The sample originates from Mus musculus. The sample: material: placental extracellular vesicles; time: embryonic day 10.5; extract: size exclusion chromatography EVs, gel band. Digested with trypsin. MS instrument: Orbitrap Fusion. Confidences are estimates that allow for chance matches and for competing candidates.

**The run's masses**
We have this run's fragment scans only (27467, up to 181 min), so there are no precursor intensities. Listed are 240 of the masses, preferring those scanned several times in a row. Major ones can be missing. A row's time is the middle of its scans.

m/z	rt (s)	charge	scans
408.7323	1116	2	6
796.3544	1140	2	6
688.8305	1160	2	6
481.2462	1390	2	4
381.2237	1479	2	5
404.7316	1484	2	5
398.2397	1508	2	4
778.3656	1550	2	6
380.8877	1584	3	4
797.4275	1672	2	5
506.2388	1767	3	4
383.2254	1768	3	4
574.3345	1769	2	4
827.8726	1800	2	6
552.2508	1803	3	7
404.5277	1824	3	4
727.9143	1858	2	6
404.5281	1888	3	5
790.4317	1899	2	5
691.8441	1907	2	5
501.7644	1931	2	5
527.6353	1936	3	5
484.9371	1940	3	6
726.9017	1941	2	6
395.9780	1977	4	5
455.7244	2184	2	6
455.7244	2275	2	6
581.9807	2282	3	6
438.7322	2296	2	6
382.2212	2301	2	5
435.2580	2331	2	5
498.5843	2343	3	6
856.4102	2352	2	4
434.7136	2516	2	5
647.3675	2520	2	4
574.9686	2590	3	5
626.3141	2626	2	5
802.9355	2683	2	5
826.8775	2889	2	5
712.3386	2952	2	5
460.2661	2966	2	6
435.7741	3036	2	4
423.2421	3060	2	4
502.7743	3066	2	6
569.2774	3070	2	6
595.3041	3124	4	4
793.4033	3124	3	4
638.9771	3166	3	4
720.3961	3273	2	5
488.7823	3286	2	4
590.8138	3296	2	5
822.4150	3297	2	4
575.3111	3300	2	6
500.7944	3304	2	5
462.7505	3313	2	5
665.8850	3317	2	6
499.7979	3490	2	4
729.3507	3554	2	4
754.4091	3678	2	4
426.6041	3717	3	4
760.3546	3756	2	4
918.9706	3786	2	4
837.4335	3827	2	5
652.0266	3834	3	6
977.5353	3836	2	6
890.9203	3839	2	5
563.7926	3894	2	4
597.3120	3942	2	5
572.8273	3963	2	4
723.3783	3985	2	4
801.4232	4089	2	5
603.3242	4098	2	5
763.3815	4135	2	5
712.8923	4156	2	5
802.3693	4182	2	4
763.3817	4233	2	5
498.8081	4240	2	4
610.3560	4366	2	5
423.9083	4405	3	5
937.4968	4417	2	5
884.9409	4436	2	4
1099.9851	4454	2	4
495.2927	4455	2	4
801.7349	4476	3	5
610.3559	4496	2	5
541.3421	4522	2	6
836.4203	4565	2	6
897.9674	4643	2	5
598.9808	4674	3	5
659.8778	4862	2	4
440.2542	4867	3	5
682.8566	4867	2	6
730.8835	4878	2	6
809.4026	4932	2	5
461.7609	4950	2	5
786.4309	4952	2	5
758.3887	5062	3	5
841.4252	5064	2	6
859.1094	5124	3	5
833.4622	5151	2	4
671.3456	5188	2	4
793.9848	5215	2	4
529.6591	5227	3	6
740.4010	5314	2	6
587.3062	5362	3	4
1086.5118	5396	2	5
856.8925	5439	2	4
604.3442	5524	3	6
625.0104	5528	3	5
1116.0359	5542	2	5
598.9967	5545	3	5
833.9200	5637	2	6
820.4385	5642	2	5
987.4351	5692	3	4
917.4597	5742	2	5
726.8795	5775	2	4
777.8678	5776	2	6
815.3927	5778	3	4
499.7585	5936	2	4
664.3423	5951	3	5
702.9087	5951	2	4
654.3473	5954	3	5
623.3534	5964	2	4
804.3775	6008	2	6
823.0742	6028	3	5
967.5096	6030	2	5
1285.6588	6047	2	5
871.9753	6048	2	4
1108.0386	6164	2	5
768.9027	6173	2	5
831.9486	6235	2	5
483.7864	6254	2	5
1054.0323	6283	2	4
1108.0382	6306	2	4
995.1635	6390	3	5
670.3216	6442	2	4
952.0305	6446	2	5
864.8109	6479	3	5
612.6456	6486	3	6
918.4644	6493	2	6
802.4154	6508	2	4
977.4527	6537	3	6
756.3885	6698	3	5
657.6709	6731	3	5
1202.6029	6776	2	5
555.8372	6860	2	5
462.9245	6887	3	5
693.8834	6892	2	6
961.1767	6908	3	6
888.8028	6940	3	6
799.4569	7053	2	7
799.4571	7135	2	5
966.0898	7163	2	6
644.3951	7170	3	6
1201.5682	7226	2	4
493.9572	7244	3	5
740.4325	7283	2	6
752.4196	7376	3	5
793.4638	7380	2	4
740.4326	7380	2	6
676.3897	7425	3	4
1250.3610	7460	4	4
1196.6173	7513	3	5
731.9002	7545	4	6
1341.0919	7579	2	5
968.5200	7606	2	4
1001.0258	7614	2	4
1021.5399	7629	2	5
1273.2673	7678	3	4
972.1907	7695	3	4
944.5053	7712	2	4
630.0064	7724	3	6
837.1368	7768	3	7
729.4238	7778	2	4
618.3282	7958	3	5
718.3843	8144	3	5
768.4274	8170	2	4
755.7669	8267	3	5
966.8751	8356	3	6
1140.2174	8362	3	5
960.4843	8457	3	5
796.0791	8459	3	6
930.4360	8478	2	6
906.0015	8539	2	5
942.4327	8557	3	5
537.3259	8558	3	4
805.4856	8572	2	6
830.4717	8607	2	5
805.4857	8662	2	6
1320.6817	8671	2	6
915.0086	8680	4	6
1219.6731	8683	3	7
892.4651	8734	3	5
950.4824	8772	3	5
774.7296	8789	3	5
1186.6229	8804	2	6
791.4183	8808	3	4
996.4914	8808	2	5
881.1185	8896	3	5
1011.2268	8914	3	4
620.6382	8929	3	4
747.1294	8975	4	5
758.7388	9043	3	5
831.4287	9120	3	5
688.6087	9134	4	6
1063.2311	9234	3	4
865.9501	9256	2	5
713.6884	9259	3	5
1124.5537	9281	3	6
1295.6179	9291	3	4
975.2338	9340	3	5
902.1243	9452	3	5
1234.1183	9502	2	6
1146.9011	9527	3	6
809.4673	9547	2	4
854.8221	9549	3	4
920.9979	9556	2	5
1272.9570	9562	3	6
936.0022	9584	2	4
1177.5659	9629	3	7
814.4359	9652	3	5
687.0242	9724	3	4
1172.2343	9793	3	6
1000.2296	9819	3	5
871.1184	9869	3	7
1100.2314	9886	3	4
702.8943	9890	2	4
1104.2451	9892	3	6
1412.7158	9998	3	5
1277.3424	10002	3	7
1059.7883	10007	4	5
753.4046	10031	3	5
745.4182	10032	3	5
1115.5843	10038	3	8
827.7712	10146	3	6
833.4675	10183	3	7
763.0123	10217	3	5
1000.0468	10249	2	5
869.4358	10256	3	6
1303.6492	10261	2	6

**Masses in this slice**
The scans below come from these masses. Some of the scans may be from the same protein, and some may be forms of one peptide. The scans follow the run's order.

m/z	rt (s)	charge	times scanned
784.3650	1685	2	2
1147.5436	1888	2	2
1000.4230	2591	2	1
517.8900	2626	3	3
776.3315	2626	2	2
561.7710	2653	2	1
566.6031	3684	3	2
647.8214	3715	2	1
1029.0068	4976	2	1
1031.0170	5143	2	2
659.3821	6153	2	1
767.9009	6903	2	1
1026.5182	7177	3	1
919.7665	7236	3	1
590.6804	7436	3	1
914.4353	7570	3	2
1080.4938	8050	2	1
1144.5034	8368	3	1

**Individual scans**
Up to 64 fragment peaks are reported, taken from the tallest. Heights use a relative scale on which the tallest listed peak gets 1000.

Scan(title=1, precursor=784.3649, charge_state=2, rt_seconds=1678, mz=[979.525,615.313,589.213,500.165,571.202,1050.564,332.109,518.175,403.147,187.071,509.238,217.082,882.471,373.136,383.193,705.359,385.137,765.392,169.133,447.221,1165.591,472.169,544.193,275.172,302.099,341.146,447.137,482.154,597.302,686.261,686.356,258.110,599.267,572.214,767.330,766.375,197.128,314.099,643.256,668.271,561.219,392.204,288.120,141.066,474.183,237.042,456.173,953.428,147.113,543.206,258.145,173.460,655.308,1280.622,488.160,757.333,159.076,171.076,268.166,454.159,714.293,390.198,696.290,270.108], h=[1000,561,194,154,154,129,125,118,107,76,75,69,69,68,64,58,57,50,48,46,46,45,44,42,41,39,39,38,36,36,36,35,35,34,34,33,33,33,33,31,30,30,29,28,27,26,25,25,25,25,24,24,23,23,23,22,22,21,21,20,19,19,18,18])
Proposed sequence: ADTDDAPVPAPAGDQK - confident, 99%
Fragment assignments: y1 147.113, a2 159.076, int. PV-CO 169.133, b2 187.071, int. PV 197.128, int. DT 217.082, y2-NH3 258.145, int. APV 268.166, b3-H2O 270.108, y2 275.172, b3 288.120, int. DDA 302.099, int. DTD-H2O 314.099, int. DTD 332.109, int. PAGD 341.146, int. DAPV 383.193, b4-H2O 385.137, y3 390.198, y8^2 392.204, b4 403.147, int. DTDD 447.137, y4 447.221, b5-H2O 500.165, int. PAPAGD 509.238, b5 518.175, a6 561.219, b6-H2O 571.202, b6-H2O M+1 572.214, b6 589.213, y6-H2O 597.302, y6 615.313, b7 686.261, y7 686.356, y8-H2O 765.392, y8-NH3 766.375, b8-H2O 767.330, y9 882.471, b10 953.428, y10 979.525, y11 1050.564, y12 1165.591, y13 1280.622

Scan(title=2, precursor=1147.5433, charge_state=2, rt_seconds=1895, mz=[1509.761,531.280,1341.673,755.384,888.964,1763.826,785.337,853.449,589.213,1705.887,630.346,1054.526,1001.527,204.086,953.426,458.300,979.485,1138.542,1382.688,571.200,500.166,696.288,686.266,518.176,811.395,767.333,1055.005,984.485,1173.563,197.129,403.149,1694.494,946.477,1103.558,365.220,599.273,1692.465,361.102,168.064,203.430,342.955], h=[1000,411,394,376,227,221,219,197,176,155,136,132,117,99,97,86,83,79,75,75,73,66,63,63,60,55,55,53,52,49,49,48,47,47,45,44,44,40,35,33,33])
Relative to scan 1, the neutral mass is about 726.36 Da heavier. Shared peaks include that scan's b4, b5, b6, b7 and b10. Shifted by that mass, divided by the ion's charge: scan 1's y2 to 1001.527 (y9 here), y6 to 1341.673 (y13 here), y8^2 to 755.384 (y15^2 here), y10 to 1705.887 (y17 here).
Proposed sequence: ADTDDAPVPAPAGDQKDVPASEK - confident, 99%
Fragment assignments: int. PV 197.129, int. APVP 365.220, b4 403.149, b5-H2O 500.166, b5 518.176, y5 531.280, b6-H2O 571.200, b6 589.213, y6 630.346, b7 686.266, y15^2 755.384, b8 785.337, y17^2 853.449, y18^2 888.964, y19^2 946.477, b10 953.426, y9 1001.527, y21^2 1054.526, prec-H2O^2 1138.542, y13 1341.673, y15 1509.761, y17 1705.887, b18 1763.826

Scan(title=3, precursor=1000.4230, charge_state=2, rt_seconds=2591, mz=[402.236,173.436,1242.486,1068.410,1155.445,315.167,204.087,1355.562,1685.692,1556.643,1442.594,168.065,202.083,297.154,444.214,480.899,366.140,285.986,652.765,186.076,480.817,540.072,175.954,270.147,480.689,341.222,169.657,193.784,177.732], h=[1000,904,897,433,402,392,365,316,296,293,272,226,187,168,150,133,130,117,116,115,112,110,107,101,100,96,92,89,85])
Proposed sequence: NSIENSLSSSDC[+58.0055]TSDPASK - fairly confident, 90%
Fragment assignments: b2 202.083, b3-H2O 297.154, b3 315.167, y4 402.236, b4 444.214, y10 1068.410, y11 1155.445, y12 1242.486, y13 1355.562, y14 1442.594, y15 1556.643, y16 1685.692

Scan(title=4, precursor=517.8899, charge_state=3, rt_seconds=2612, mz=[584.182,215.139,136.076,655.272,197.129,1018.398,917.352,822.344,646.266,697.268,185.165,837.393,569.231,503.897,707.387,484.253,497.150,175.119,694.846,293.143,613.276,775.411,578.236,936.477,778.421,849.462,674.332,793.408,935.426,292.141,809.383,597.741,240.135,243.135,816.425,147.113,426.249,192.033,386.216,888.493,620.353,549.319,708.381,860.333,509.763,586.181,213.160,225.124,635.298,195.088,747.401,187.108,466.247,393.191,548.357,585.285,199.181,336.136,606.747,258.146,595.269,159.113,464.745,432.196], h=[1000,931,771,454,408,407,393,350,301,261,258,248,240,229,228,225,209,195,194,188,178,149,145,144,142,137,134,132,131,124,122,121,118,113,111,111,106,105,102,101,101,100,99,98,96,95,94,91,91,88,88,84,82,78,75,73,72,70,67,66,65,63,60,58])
Proposed sequence: ELPGHTGYLSC[+58.0055]C[+58.0055]R - fairly confident, 90%
Fragment assignments: Y immonium 136.076, y1 175.119, int. GH 195.088, a2 215.139, b2-H2O 225.124, b2 243.135, int. PGH 292.141, y2 336.136, int. PGHT 393.191, y3 497.150, y9-H2O^2 569.231, y9^2 578.236, y4 584.182, y10-H2O^2 597.741, y10^2 606.747, int. PGHTGY 613.276, y11-H2O^2 646.266, y11^2 655.272, b7-H2O 674.332, y5 697.268, b8-H2O 837.393, y6 860.333, y7 917.352, y8 1018.398

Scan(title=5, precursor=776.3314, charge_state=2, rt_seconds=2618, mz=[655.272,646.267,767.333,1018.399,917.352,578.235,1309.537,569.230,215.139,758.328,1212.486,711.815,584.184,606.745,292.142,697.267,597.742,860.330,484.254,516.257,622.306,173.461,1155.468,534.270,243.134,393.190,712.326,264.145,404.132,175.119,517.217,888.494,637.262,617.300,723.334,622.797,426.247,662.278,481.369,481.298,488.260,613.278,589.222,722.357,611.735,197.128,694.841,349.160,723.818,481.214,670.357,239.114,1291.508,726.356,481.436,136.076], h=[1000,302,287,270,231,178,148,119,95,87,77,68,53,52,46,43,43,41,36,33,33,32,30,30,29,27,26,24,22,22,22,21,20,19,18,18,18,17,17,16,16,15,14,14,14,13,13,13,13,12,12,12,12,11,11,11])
Same neutral mass as scan 4, at another charge and at about the same time. The peaks in common include that scan's y4, y5, y6, y7, y8, y9^2, y10^2 and y11^2.
Proposed sequence: ELPGHTGYLSC[+58.0055]C[+58.0055]R - fairly confident, 90%
Fragment assignments: Y immonium 136.076, y1 175.119, a2 215.139, int. HT 239.114, b2 243.134, int. PGH 292.142, int. PGHT 393.190, b5-H2O 516.257, b5 534.270, y9-H2O^2 569.230, y9^2 578.235, y4 584.184, y10-H2O^2 597.742, y10^2 606.745, int. PGHTGY 613.278, y11-H2O^2 646.267, y11^2 655.272, y5 697.267, y12^2 711.815, y12^2 M+1 712.326, prec-H2O^2 767.333, y6 860.330, y7 917.352, y8 1018.399, y9 1155.468, y10 1212.486, y11 1309.537

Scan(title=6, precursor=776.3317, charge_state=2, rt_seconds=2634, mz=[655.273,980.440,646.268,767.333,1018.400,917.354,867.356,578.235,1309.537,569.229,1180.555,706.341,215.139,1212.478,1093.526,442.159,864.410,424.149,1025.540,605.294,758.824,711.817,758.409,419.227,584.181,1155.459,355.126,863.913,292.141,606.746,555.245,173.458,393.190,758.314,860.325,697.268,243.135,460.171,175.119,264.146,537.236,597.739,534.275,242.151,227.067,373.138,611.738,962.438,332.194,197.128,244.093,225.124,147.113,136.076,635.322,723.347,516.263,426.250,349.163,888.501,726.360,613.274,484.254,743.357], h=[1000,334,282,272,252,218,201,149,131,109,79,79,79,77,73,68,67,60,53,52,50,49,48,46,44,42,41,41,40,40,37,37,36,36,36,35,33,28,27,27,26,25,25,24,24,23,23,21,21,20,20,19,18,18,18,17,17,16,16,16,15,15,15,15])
Same precursor as scan 5 and at about the same time. Recurring here: that scan's y8, y9, y9^2, y10, y10^2, y11, y11^2 and y12^2.
Proposed sequence: ELPGHTGYLSC[+58.0055]C[+58.0055]R - fairly confident, 90%
Fragment assignments: Y immonium 136.076, y1 175.119, a2 215.139, b2-H2O 225.124, b2 243.135, int. PGH 292.141, int. PGHT 393.190, b5-H2O 516.263, b5 534.275, y9-H2O^2 569.229, y9^2 578.235, y4 584.181, y10-H2O^2 597.739, y10^2 606.746, int. PGHTGY 613.274, b6 635.322, y11-H2O^2 646.268, y11^2 655.273, y5 697.268, y12^2 711.817, prec-H2O^2 767.333, y6 860.325, y7 917.354, y8 1018.400, y9 1155.459, y10 1212.478, y11 1309.537

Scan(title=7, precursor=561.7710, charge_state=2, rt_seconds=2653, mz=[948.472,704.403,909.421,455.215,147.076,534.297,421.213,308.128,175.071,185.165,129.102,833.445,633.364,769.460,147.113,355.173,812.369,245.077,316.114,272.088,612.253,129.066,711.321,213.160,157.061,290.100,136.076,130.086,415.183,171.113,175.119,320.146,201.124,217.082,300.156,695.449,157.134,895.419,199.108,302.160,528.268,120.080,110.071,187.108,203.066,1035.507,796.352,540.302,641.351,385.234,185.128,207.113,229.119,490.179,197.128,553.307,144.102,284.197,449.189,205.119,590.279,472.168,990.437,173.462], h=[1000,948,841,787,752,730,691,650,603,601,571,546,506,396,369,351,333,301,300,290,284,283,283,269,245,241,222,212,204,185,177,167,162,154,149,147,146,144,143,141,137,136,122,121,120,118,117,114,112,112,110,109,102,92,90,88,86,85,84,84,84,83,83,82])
Proposed sequence: SSDEAVILC[+58.0055]K - fairly confident, 90%
Fragment assignments: y1-H2O 129.102, y1-NH3 130.086, a2 147.076, y1 147.113, b2-H2O 157.061, int. AV 171.113, b2 175.071, int. VI-CO 185.165, int. SD 203.066, int. VI 213.160, int. DE-CO 217.082, int. DE 245.077, b3-H2O 272.088, int. AVI 284.197, b3 290.100, int. EAV 300.156, y2 308.128, int. DEA 316.114, int. DEAV 415.183, y3 421.213, b5-H2O 472.168, b5 490.179, y4 534.297, y5 633.364, y6 704.403, y7 833.445, y8 948.472, y9 1035.507

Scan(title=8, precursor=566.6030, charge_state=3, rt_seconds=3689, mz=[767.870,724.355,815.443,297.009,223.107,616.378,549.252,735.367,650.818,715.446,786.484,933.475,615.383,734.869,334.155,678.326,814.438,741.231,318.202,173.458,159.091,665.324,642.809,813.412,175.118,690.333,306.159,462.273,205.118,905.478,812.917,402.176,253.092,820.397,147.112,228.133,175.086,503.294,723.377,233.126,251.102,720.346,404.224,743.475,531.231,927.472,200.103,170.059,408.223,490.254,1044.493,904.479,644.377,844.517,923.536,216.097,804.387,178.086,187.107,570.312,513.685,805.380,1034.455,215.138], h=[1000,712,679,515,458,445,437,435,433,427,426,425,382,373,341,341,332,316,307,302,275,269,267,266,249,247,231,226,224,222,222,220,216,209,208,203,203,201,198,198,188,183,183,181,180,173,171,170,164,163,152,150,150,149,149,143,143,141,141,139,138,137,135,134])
Proposed sequence: YSFC[+58.0055]TDHAVLVQTR - fairly confident, 90%
Fragment assignments: y1 175.118, a2 223.107, b2 251.102, y3 404.224, y8^2 462.273, y4 503.294, y10^2 570.312, y5 616.378, y11^2 650.818, y6 715.446, y12^2 724.355, y13^2 767.870, y7 786.484, y8 923.536

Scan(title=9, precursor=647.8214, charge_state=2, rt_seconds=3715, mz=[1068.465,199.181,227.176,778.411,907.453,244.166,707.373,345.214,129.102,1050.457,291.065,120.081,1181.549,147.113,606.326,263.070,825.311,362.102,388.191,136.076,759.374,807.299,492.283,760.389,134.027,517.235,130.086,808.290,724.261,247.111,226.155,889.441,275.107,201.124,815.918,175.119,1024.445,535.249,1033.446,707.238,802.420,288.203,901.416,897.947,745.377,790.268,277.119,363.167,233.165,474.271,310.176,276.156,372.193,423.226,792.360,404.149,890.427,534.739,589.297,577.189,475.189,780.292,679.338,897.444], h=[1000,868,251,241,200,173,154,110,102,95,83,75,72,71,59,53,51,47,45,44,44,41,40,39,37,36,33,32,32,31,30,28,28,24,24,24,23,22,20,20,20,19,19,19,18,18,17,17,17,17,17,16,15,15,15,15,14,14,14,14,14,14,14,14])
Proposed sequence: LLC[+58.0055]EPYENKK - fairly confident, 90%
Fragment assignments: y1-H2O 129.102, y1-NH3 130.086, Y immonium 136.076, y1 147.113, a2 199.181, b2 227.176, int. LC[+58.0055]-CO 247.111, int. C[+58.0055]E-CO 263.070, int. LC[+58.0055] 275.107, int. C[+58.0055]E 291.065, int. ENK 372.193, b3 388.191, int. LC[+58.0055]E 404.149, b4 517.235, y8^2 534.739, int. YENK 535.249, y6 778.411, y7-H2O 889.441, y7-NH3 890.427, y7 907.453, y8-H2O 1050.457, y8 1068.465, y9 1181.549

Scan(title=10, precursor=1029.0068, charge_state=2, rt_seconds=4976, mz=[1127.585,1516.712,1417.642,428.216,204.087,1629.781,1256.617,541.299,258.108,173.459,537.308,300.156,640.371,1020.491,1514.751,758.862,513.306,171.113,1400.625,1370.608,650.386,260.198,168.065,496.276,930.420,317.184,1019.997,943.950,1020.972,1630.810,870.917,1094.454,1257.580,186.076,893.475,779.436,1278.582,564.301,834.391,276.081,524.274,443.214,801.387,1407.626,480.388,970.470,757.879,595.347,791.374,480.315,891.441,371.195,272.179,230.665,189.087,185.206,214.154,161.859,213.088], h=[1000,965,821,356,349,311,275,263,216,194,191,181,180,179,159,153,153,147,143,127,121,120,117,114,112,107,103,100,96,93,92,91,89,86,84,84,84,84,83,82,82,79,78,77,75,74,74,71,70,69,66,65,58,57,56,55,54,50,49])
Proposed sequence: GLEQIVC[+58.0055]EPHNEINYLK - fairly confident, 90%
Fragment assignments: b2 171.113, int. EQ 258.108, y2 260.198, b3 300.156, int. LEQ 371.195, b4 428.216, a5 513.306, b5-NH3 524.274, y4 537.308, b5 541.299, y9^2 564.301, b6 640.371, y5 650.386, y12^2 758.862, y6 779.436, b7 801.387, y14-NH3^2 870.917, y7 893.475, b8 930.420, y15^2 943.950, prec-H2O^2 1019.997, prec-NH3^2 1020.491, y9 1127.585, y10 1256.617, b11 1278.582, y11-NH3 1400.625, b12 1407.626, y11 1417.642, y12 1516.712, y13 1629.781, y13 M+1 1630.810

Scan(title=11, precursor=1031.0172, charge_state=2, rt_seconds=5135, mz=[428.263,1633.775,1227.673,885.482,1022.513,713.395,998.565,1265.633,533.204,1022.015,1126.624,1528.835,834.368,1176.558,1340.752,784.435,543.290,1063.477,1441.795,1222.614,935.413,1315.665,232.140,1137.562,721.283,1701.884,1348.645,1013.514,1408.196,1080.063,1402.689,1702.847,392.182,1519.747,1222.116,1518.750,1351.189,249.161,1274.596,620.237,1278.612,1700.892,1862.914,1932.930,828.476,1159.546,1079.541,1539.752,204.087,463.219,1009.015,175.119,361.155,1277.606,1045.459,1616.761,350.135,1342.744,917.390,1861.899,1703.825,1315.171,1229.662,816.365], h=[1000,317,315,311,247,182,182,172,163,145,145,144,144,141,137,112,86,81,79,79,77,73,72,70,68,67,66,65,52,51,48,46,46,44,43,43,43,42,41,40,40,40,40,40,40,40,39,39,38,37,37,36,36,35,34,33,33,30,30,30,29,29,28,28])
Proposed sequence: KAC[+58.0055]GDSTLTQITAGLDPVGR - fairly confident, 90%
Fragment assignments: y1 175.119, y2 232.140, b3 361.155, y4 428.263, b5 533.204, y5 543.290, b6 620.237, y7 713.395, b7 721.283, y8 784.435, b8 834.368, y9 885.482, b9 935.413, y10 998.565, prec-H2O^2 1022.015, prec-NH3^2 1022.513, b10-H2O 1045.459, b10 1063.477, y11 1126.624, b11 1176.558, y12 1227.673, b12 1277.606, b12 M+1 1278.612, y13 1340.752, b13 1348.645, y14 1441.795, b15 1518.750, b15 M+1 1519.747, y15 1528.835, b16-NH3 1616.761, b16 1633.775, y17 1700.892, y17 M+1 1701.884, y18 1861.899, y18 M+1 1862.914, y19 1932.930

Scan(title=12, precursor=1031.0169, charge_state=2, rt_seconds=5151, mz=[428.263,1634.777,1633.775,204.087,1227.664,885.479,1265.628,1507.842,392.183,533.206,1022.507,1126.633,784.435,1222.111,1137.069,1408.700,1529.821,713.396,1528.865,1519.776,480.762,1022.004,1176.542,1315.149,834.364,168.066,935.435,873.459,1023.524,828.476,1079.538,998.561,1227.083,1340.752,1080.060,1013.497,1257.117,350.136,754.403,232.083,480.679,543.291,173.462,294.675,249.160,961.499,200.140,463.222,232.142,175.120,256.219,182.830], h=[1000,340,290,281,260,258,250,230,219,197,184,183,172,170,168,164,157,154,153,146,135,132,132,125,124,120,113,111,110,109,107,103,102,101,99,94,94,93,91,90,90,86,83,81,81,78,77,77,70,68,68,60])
The same precursor as scan 11 and at about the same time. Shared peaks include scan 11's y7, y8, y9, y10, y11, y12, y13 and y15.
Proposed sequence: KAC[+58.0055]GDSTLTQITAGLDPVGR - fairly confident, 90%
Fragment assignments: y1 175.120, b2 200.140, y2 232.142, y4 428.263, b5 533.206, y5 543.291, y7 713.396, y8 784.435, b8 834.364, y9 885.479, b9 935.435, y10 998.561, prec-H2O^2 1022.004, prec-NH3^2 1022.507, y11 1126.633, b11 1176.542, y12 1227.664, y13 1340.752, y15 1528.865, b16 1633.775, b16 M+1 1634.777

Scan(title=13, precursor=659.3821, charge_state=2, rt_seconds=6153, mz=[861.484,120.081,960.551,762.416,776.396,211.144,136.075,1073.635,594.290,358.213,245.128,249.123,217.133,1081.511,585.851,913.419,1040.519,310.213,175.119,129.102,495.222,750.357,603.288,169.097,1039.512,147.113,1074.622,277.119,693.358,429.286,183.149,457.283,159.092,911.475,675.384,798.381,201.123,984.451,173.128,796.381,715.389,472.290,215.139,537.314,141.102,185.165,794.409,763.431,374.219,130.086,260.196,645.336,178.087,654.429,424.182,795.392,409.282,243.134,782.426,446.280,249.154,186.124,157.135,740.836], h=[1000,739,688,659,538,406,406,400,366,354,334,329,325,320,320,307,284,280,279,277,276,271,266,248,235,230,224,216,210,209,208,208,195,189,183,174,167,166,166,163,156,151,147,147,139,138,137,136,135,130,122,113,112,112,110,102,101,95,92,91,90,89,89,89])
Proposed sequence: FPLVVSGTAWIK - confident, 99%
Fragment assignments: F immonium 120.081, y1-H2O 129.102, y1-NH3 130.086, y1 147.113, W immonium 159.092, int. PL-CO 183.149, int. PL 211.144, a2 217.133, b2 245.128, y2 260.196, int. PLV 310.213, b3 358.213, int. PLVV 409.282, a4 429.286, y3 446.280, b4 457.283, y11^2 585.851, y6 675.384, y7 762.416, y7 M+1 763.431, y8 861.484, y9 960.551, y10 1073.635, y10 M+1 1074.622

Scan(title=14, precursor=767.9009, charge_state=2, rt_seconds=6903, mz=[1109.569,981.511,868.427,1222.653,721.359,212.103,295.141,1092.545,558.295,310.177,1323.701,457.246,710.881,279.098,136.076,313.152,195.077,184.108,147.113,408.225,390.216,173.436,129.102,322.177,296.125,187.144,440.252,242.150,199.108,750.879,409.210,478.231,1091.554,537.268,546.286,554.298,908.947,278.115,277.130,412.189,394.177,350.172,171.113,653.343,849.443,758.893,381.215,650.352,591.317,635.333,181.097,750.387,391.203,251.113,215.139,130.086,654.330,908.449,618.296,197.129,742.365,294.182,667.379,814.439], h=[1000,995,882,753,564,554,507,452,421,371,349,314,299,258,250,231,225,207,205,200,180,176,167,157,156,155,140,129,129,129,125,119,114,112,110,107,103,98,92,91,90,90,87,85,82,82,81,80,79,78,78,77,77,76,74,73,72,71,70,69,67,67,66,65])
Proposed sequence: NPTLQLFYTFYK - confident, 99%
Fragment assignments: y1-H2O 129.102, y1-NH3 130.086, Y immonium 136.076, y1 147.113, int. PT-CO 171.113, int. PT-H2O 181.097, a2 184.108, int. TL-CO 187.144, b2-NH3 195.077, int. TL-H2O 197.129, int. PT 199.108, b2 212.103, int. TL 215.139, int. LQ 242.150, b3-H2O 295.141, b3-NH3 296.125, y2 310.177, b3 313.152, int. FYT-H2O 394.177, b4-H2O 408.225, b4-NH3 409.210, int. FYT 412.189, int. PTLQ 440.252, y3 457.246, b5-NH3 537.268, y8-H2O^2 546.286, b5 554.298, y4 558.295, b6-NH3 650.352, y10-H2O^2 653.343, b6 667.379, y11^2 710.881, y5 721.359, prec-H2O^2 758.893, y6 868.427, y7 981.511, y8-H2O 1091.554, y8-NH3 1092.545, y8 1109.569, y9 1222.653, y10 1323.701

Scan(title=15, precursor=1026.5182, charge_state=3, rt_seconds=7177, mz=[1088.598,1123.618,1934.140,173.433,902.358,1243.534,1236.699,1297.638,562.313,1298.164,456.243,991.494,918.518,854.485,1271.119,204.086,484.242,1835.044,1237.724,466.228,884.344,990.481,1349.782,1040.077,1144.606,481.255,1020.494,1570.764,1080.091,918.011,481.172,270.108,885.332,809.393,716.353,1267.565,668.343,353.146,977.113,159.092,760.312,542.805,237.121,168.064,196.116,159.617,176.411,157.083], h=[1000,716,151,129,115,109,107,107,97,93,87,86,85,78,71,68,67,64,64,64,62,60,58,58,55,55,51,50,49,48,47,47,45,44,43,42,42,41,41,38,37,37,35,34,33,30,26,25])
Proposed sequence: GPDTIC[+58.0055]QEPPFPTWTLLPTAHSQTLLR - fairly confident, 90%
Fragment assignments: W immonium 159.092, b3 270.108, b4-H2O 353.146, a5 456.243, b5-H2O 466.228, b5 484.242, y10^2 562.313, y7 854.485, b8-H2O 884.344, b8-NH3 885.332, b8 902.358, y16^2 918.011, y16^2 M+1 918.518, prec-H2O^3 1020.494, y18^2 1040.077, y19-NH3^2 1080.091, y19^2 1088.598, y10 1123.618, y20-NH3^2 1144.606, y11 1236.699, b11 1243.534, y22^2 1297.638, y12 1349.782, y16 1835.044

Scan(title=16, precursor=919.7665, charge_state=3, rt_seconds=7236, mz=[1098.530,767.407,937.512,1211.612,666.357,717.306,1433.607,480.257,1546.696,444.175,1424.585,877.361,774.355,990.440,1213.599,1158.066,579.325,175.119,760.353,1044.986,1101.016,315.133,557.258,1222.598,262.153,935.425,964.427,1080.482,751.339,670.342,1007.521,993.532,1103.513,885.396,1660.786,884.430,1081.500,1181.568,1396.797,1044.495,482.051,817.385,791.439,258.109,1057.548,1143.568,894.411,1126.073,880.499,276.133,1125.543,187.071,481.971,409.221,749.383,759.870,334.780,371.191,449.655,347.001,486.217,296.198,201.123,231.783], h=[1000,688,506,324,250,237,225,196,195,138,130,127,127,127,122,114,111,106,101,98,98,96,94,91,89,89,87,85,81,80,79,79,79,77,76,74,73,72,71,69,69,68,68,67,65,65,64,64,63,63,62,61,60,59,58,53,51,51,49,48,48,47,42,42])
Proposed sequence: ADQELLM[+15.9949]YSHDNIIC[+58.0055]GITSVAFSR - fairly confident, 90%
Fragment assignments: y1 175.119, b2 187.071, int. QE 258.109, y2 262.153, b3 315.133, int. QEL 371.191, y3 409.221, b4 444.175, y4 480.257, int. DQEL 486.217, b5 557.258, y5 579.325, y6 666.357, b6 670.342, b12^2 717.306, y7 767.407, b7 817.385, y8 880.499, y9 937.512, y18^2 1044.495, y18^2 M+1 1044.986, y10-NH3 1081.500, y10 1098.530, y19^2 1101.016, y11 1211.612, b12 1433.607, b13 1546.696

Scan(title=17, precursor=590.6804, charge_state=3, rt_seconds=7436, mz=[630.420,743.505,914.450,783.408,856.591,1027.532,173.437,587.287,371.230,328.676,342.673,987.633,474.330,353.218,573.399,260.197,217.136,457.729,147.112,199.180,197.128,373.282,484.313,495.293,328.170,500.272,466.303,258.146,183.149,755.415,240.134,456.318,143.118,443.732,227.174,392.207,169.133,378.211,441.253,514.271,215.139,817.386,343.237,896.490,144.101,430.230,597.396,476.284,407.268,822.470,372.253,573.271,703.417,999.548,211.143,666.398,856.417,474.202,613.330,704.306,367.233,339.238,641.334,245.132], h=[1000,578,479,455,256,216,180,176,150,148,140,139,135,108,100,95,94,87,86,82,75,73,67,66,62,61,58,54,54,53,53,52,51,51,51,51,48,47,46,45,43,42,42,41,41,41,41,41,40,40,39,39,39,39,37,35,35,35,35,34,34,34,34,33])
Proposed sequence: SC[+58.0055]KPIPVMLLGVTLLK - fairly confident, 90%
Fragment assignments: y1 147.112, int. PV-CO 169.133, int. PI-CO 183.149, int. PV 197.128, int. LL-CO 199.180, int. PI 211.143, int. TL 215.139, int. ML-CO 217.136, int. LL 227.174, int. GVT-H2O 240.134, int. ML 245.132, int. GVT 258.146, y2 260.197, int. PVM 328.170, int. KPI 339.238, b6^2 342.673, int. LGVT 371.230, y7^2 372.253, y3 373.282, b7^2 392.207, int. PIPV 407.268, int. IPVM 441.253, y4-H2O 456.318, b8^2 457.729, b4 474.202, y4 474.330, b9^2 514.271, y5 573.399, b5 587.287, y6 630.420, y7 743.505, a7 755.415, b7 783.408, y8 856.591, b8 914.450, y9 987.633, a9 999.548, b9 1027.532

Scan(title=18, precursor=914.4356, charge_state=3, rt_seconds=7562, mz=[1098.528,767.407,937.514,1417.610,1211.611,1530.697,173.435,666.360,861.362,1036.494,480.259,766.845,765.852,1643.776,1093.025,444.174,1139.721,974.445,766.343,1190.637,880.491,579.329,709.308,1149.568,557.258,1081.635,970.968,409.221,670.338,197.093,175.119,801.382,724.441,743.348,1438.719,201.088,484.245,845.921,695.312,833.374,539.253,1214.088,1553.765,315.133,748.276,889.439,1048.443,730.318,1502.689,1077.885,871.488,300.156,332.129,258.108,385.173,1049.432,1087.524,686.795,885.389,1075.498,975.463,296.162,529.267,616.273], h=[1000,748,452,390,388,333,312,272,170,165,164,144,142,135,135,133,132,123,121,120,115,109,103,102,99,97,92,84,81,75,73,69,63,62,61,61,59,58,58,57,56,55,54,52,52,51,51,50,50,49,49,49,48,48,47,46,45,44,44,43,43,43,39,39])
Against scan 16, the neutral mass is about 15.99 Da lighter. The peaks in common include that scan's y4, y5, y6, y7, y8, y9, y10 and y11. Moved by the same mass, divided by the ion's charge: scan 16's b7 to 801.382, b12 to 1417.610, b12^2 to 709.308, b13 to 1530.697, y18^2 to 1036.494.
Proposed sequence: ADQELLMYSHDNIIC[+58.0055]GITSVAFSR - fairly confident, 90%
Fragment assignments: y1 175.119, int. QE 258.108, b3 315.133, int. IC[+58.0055]G 332.129, y3 409.221, b4 444.174, y4 480.259, a5 529.267, b5-H2O 539.253, b5 557.258, y5 579.329, y6 666.360, b6 670.338, b12^2 709.308, b13^2 765.852, b13^2 M+1 766.343, b13^2 M+2 766.845, y7 767.407, b7 801.382, y15^2 845.921, y8 880.491, y16^2 889.439, y9 937.514, y17^2 970.968, y18^2 1036.494, y19^2 1093.025, y10 1098.528, y20^2 1149.568, y11 1211.611, y21^2 1214.088, b12 1417.610, a13 1502.689, b13 1530.697, y14 1553.765, b14 1643.776

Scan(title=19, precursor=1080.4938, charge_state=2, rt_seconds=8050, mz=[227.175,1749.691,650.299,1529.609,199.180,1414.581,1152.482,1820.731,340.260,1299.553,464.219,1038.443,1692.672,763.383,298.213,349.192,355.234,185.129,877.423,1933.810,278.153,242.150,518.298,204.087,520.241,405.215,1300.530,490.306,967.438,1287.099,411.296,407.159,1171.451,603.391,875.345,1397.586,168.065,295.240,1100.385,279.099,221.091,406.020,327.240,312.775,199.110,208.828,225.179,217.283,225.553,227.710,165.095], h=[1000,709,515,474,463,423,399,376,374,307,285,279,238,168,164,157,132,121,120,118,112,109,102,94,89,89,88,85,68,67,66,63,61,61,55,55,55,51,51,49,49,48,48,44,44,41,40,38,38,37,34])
Proposed sequence: LLLAGYDDFNC[+58.0055]NIWDAMK - fairly confident, 90%
Fragment assignments: int. LA 185.129, a2 199.180, int. GY 221.091, b2 227.175, int. LAG 242.150, y2 278.153, int. YD 279.099, int. LLA 298.213, b3 340.260, y3 349.192, int. LLAG 355.234, int. LAGY 405.215, int. AGYD 407.159, b4 411.296, y4 464.219, y5 650.299, y6 763.383, y14^2 875.345, y7 877.423, y8 1038.443, y9 1152.482, y10 1299.553, y11 1414.581, y12 1529.609, y13 1692.672, y14 1749.691, y15 1820.731, y16 1933.810

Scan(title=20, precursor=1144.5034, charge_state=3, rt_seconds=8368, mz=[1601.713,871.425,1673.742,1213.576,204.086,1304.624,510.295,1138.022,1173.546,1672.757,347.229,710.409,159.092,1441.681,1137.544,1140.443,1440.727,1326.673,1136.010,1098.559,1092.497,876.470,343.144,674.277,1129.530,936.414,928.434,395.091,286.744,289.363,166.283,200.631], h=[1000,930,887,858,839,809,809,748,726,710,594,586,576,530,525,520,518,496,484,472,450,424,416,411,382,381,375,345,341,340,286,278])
Proposed sequence: SSWVMTC[+58.0055]AYAPSGNFVAC[+58.0055]GGLDNIC[+58.0055]SIYSLK - fairly confident, 90%
Fragment assignments: W immonium 159.092, b3-H2O 343.144, y3 347.229, y4 510.295, y6 710.409, y7 871.425, y9 1098.559, y21^2 1137.544, b10-H2O 1140.443, y10 1213.576, y11 1326.673, y13 1440.727, y14 1601.713, y15 1672.757, y15 M+1 1673.742

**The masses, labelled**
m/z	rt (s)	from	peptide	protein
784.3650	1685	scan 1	ADTDDAPVPAPAGDQK	Nucb1
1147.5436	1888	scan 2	ADTDDAPVPAPAGDQKDVPASEK	Nucb1
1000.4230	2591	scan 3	NSIENSLSSSDC[+58.0055]TSDPASK	Prom1
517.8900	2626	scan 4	ELPGHTGYLSC[+58.0055]C[+58.0055]R	Gnb2 (or a close relative)
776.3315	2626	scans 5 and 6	ELPGHTGYLSC[+58.0055]C[+58.0055]R	Gnb2 (or a close relative)
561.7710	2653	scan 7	SSDEAVILC[+58.0055]K	Psmd13
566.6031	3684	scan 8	YSFC[+58.0055]TDHAVLVQTR	Fn1
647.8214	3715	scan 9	LLC[+58.0055]EPYENKK	Prom1
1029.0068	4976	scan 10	GLEQIVC[+58.0055]EPHNEINYLK	Itga6
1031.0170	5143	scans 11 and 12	KAC[+58.0055]GDSTLTQITAGLDPVGR	Gnb2
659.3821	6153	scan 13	FPLVVSGTAWIK	Fcrl6
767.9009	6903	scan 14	NPTLQLFYTFYK	Fcrl6
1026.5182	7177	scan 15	GPDTIC[+58.0055]QEPPFPTWTLLPTAHSQTLLR	Adgre5
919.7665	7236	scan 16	ADQELLM[+15.9949]YSHDNIIC[+58.0055]GITSVAFSR	Gnb2
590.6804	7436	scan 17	SC[+58.0055]KPIPVMLLGVTLLK	Slc35b1
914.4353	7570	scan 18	ADQELLMYSHDNIIC[+58.0055]GITSVAFSR	Gnb2
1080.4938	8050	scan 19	LLLAGYDDFNC[+58.0055]NIWDAMK	Gnb2
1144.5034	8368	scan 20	SSWVMTC[+58.0055]AYAPSGNFVAC[+58.0055]GGLDNIC[+58.0055]SIYSLK	Gnb2

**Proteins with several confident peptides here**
- Scans 1 and 2: 2 peptides of Nucleobindin-1 (Nucb1, Q02819). These scans cover residues 420-442 of its 459 residues.
- Scans 3 and 9: 2 peptides of Prominin-1 (Prom1, O54990). These scans cover residues 297-315 and 515-524 of its 867 residues.
- Scans 4, 5, 6, 11, 12, 16, 18, 19 and 20: 5 peptides of Guanine nucleotide-binding protein G(I)/G(S)/G(T) subunit beta-2 (Gnb2, P62880). These scans cover residues 23-42, 97-127, 138-150, 257-280 and 284-301 of its 340 residues. 1 of the peptides could also come from a close relative.
- Scans 13 and 14: 2 peptides of Fc receptor-like protein 6 (Fcrl6, A1YIY0). These scans cover residues 48-59 and 199-210 of its 268 residues.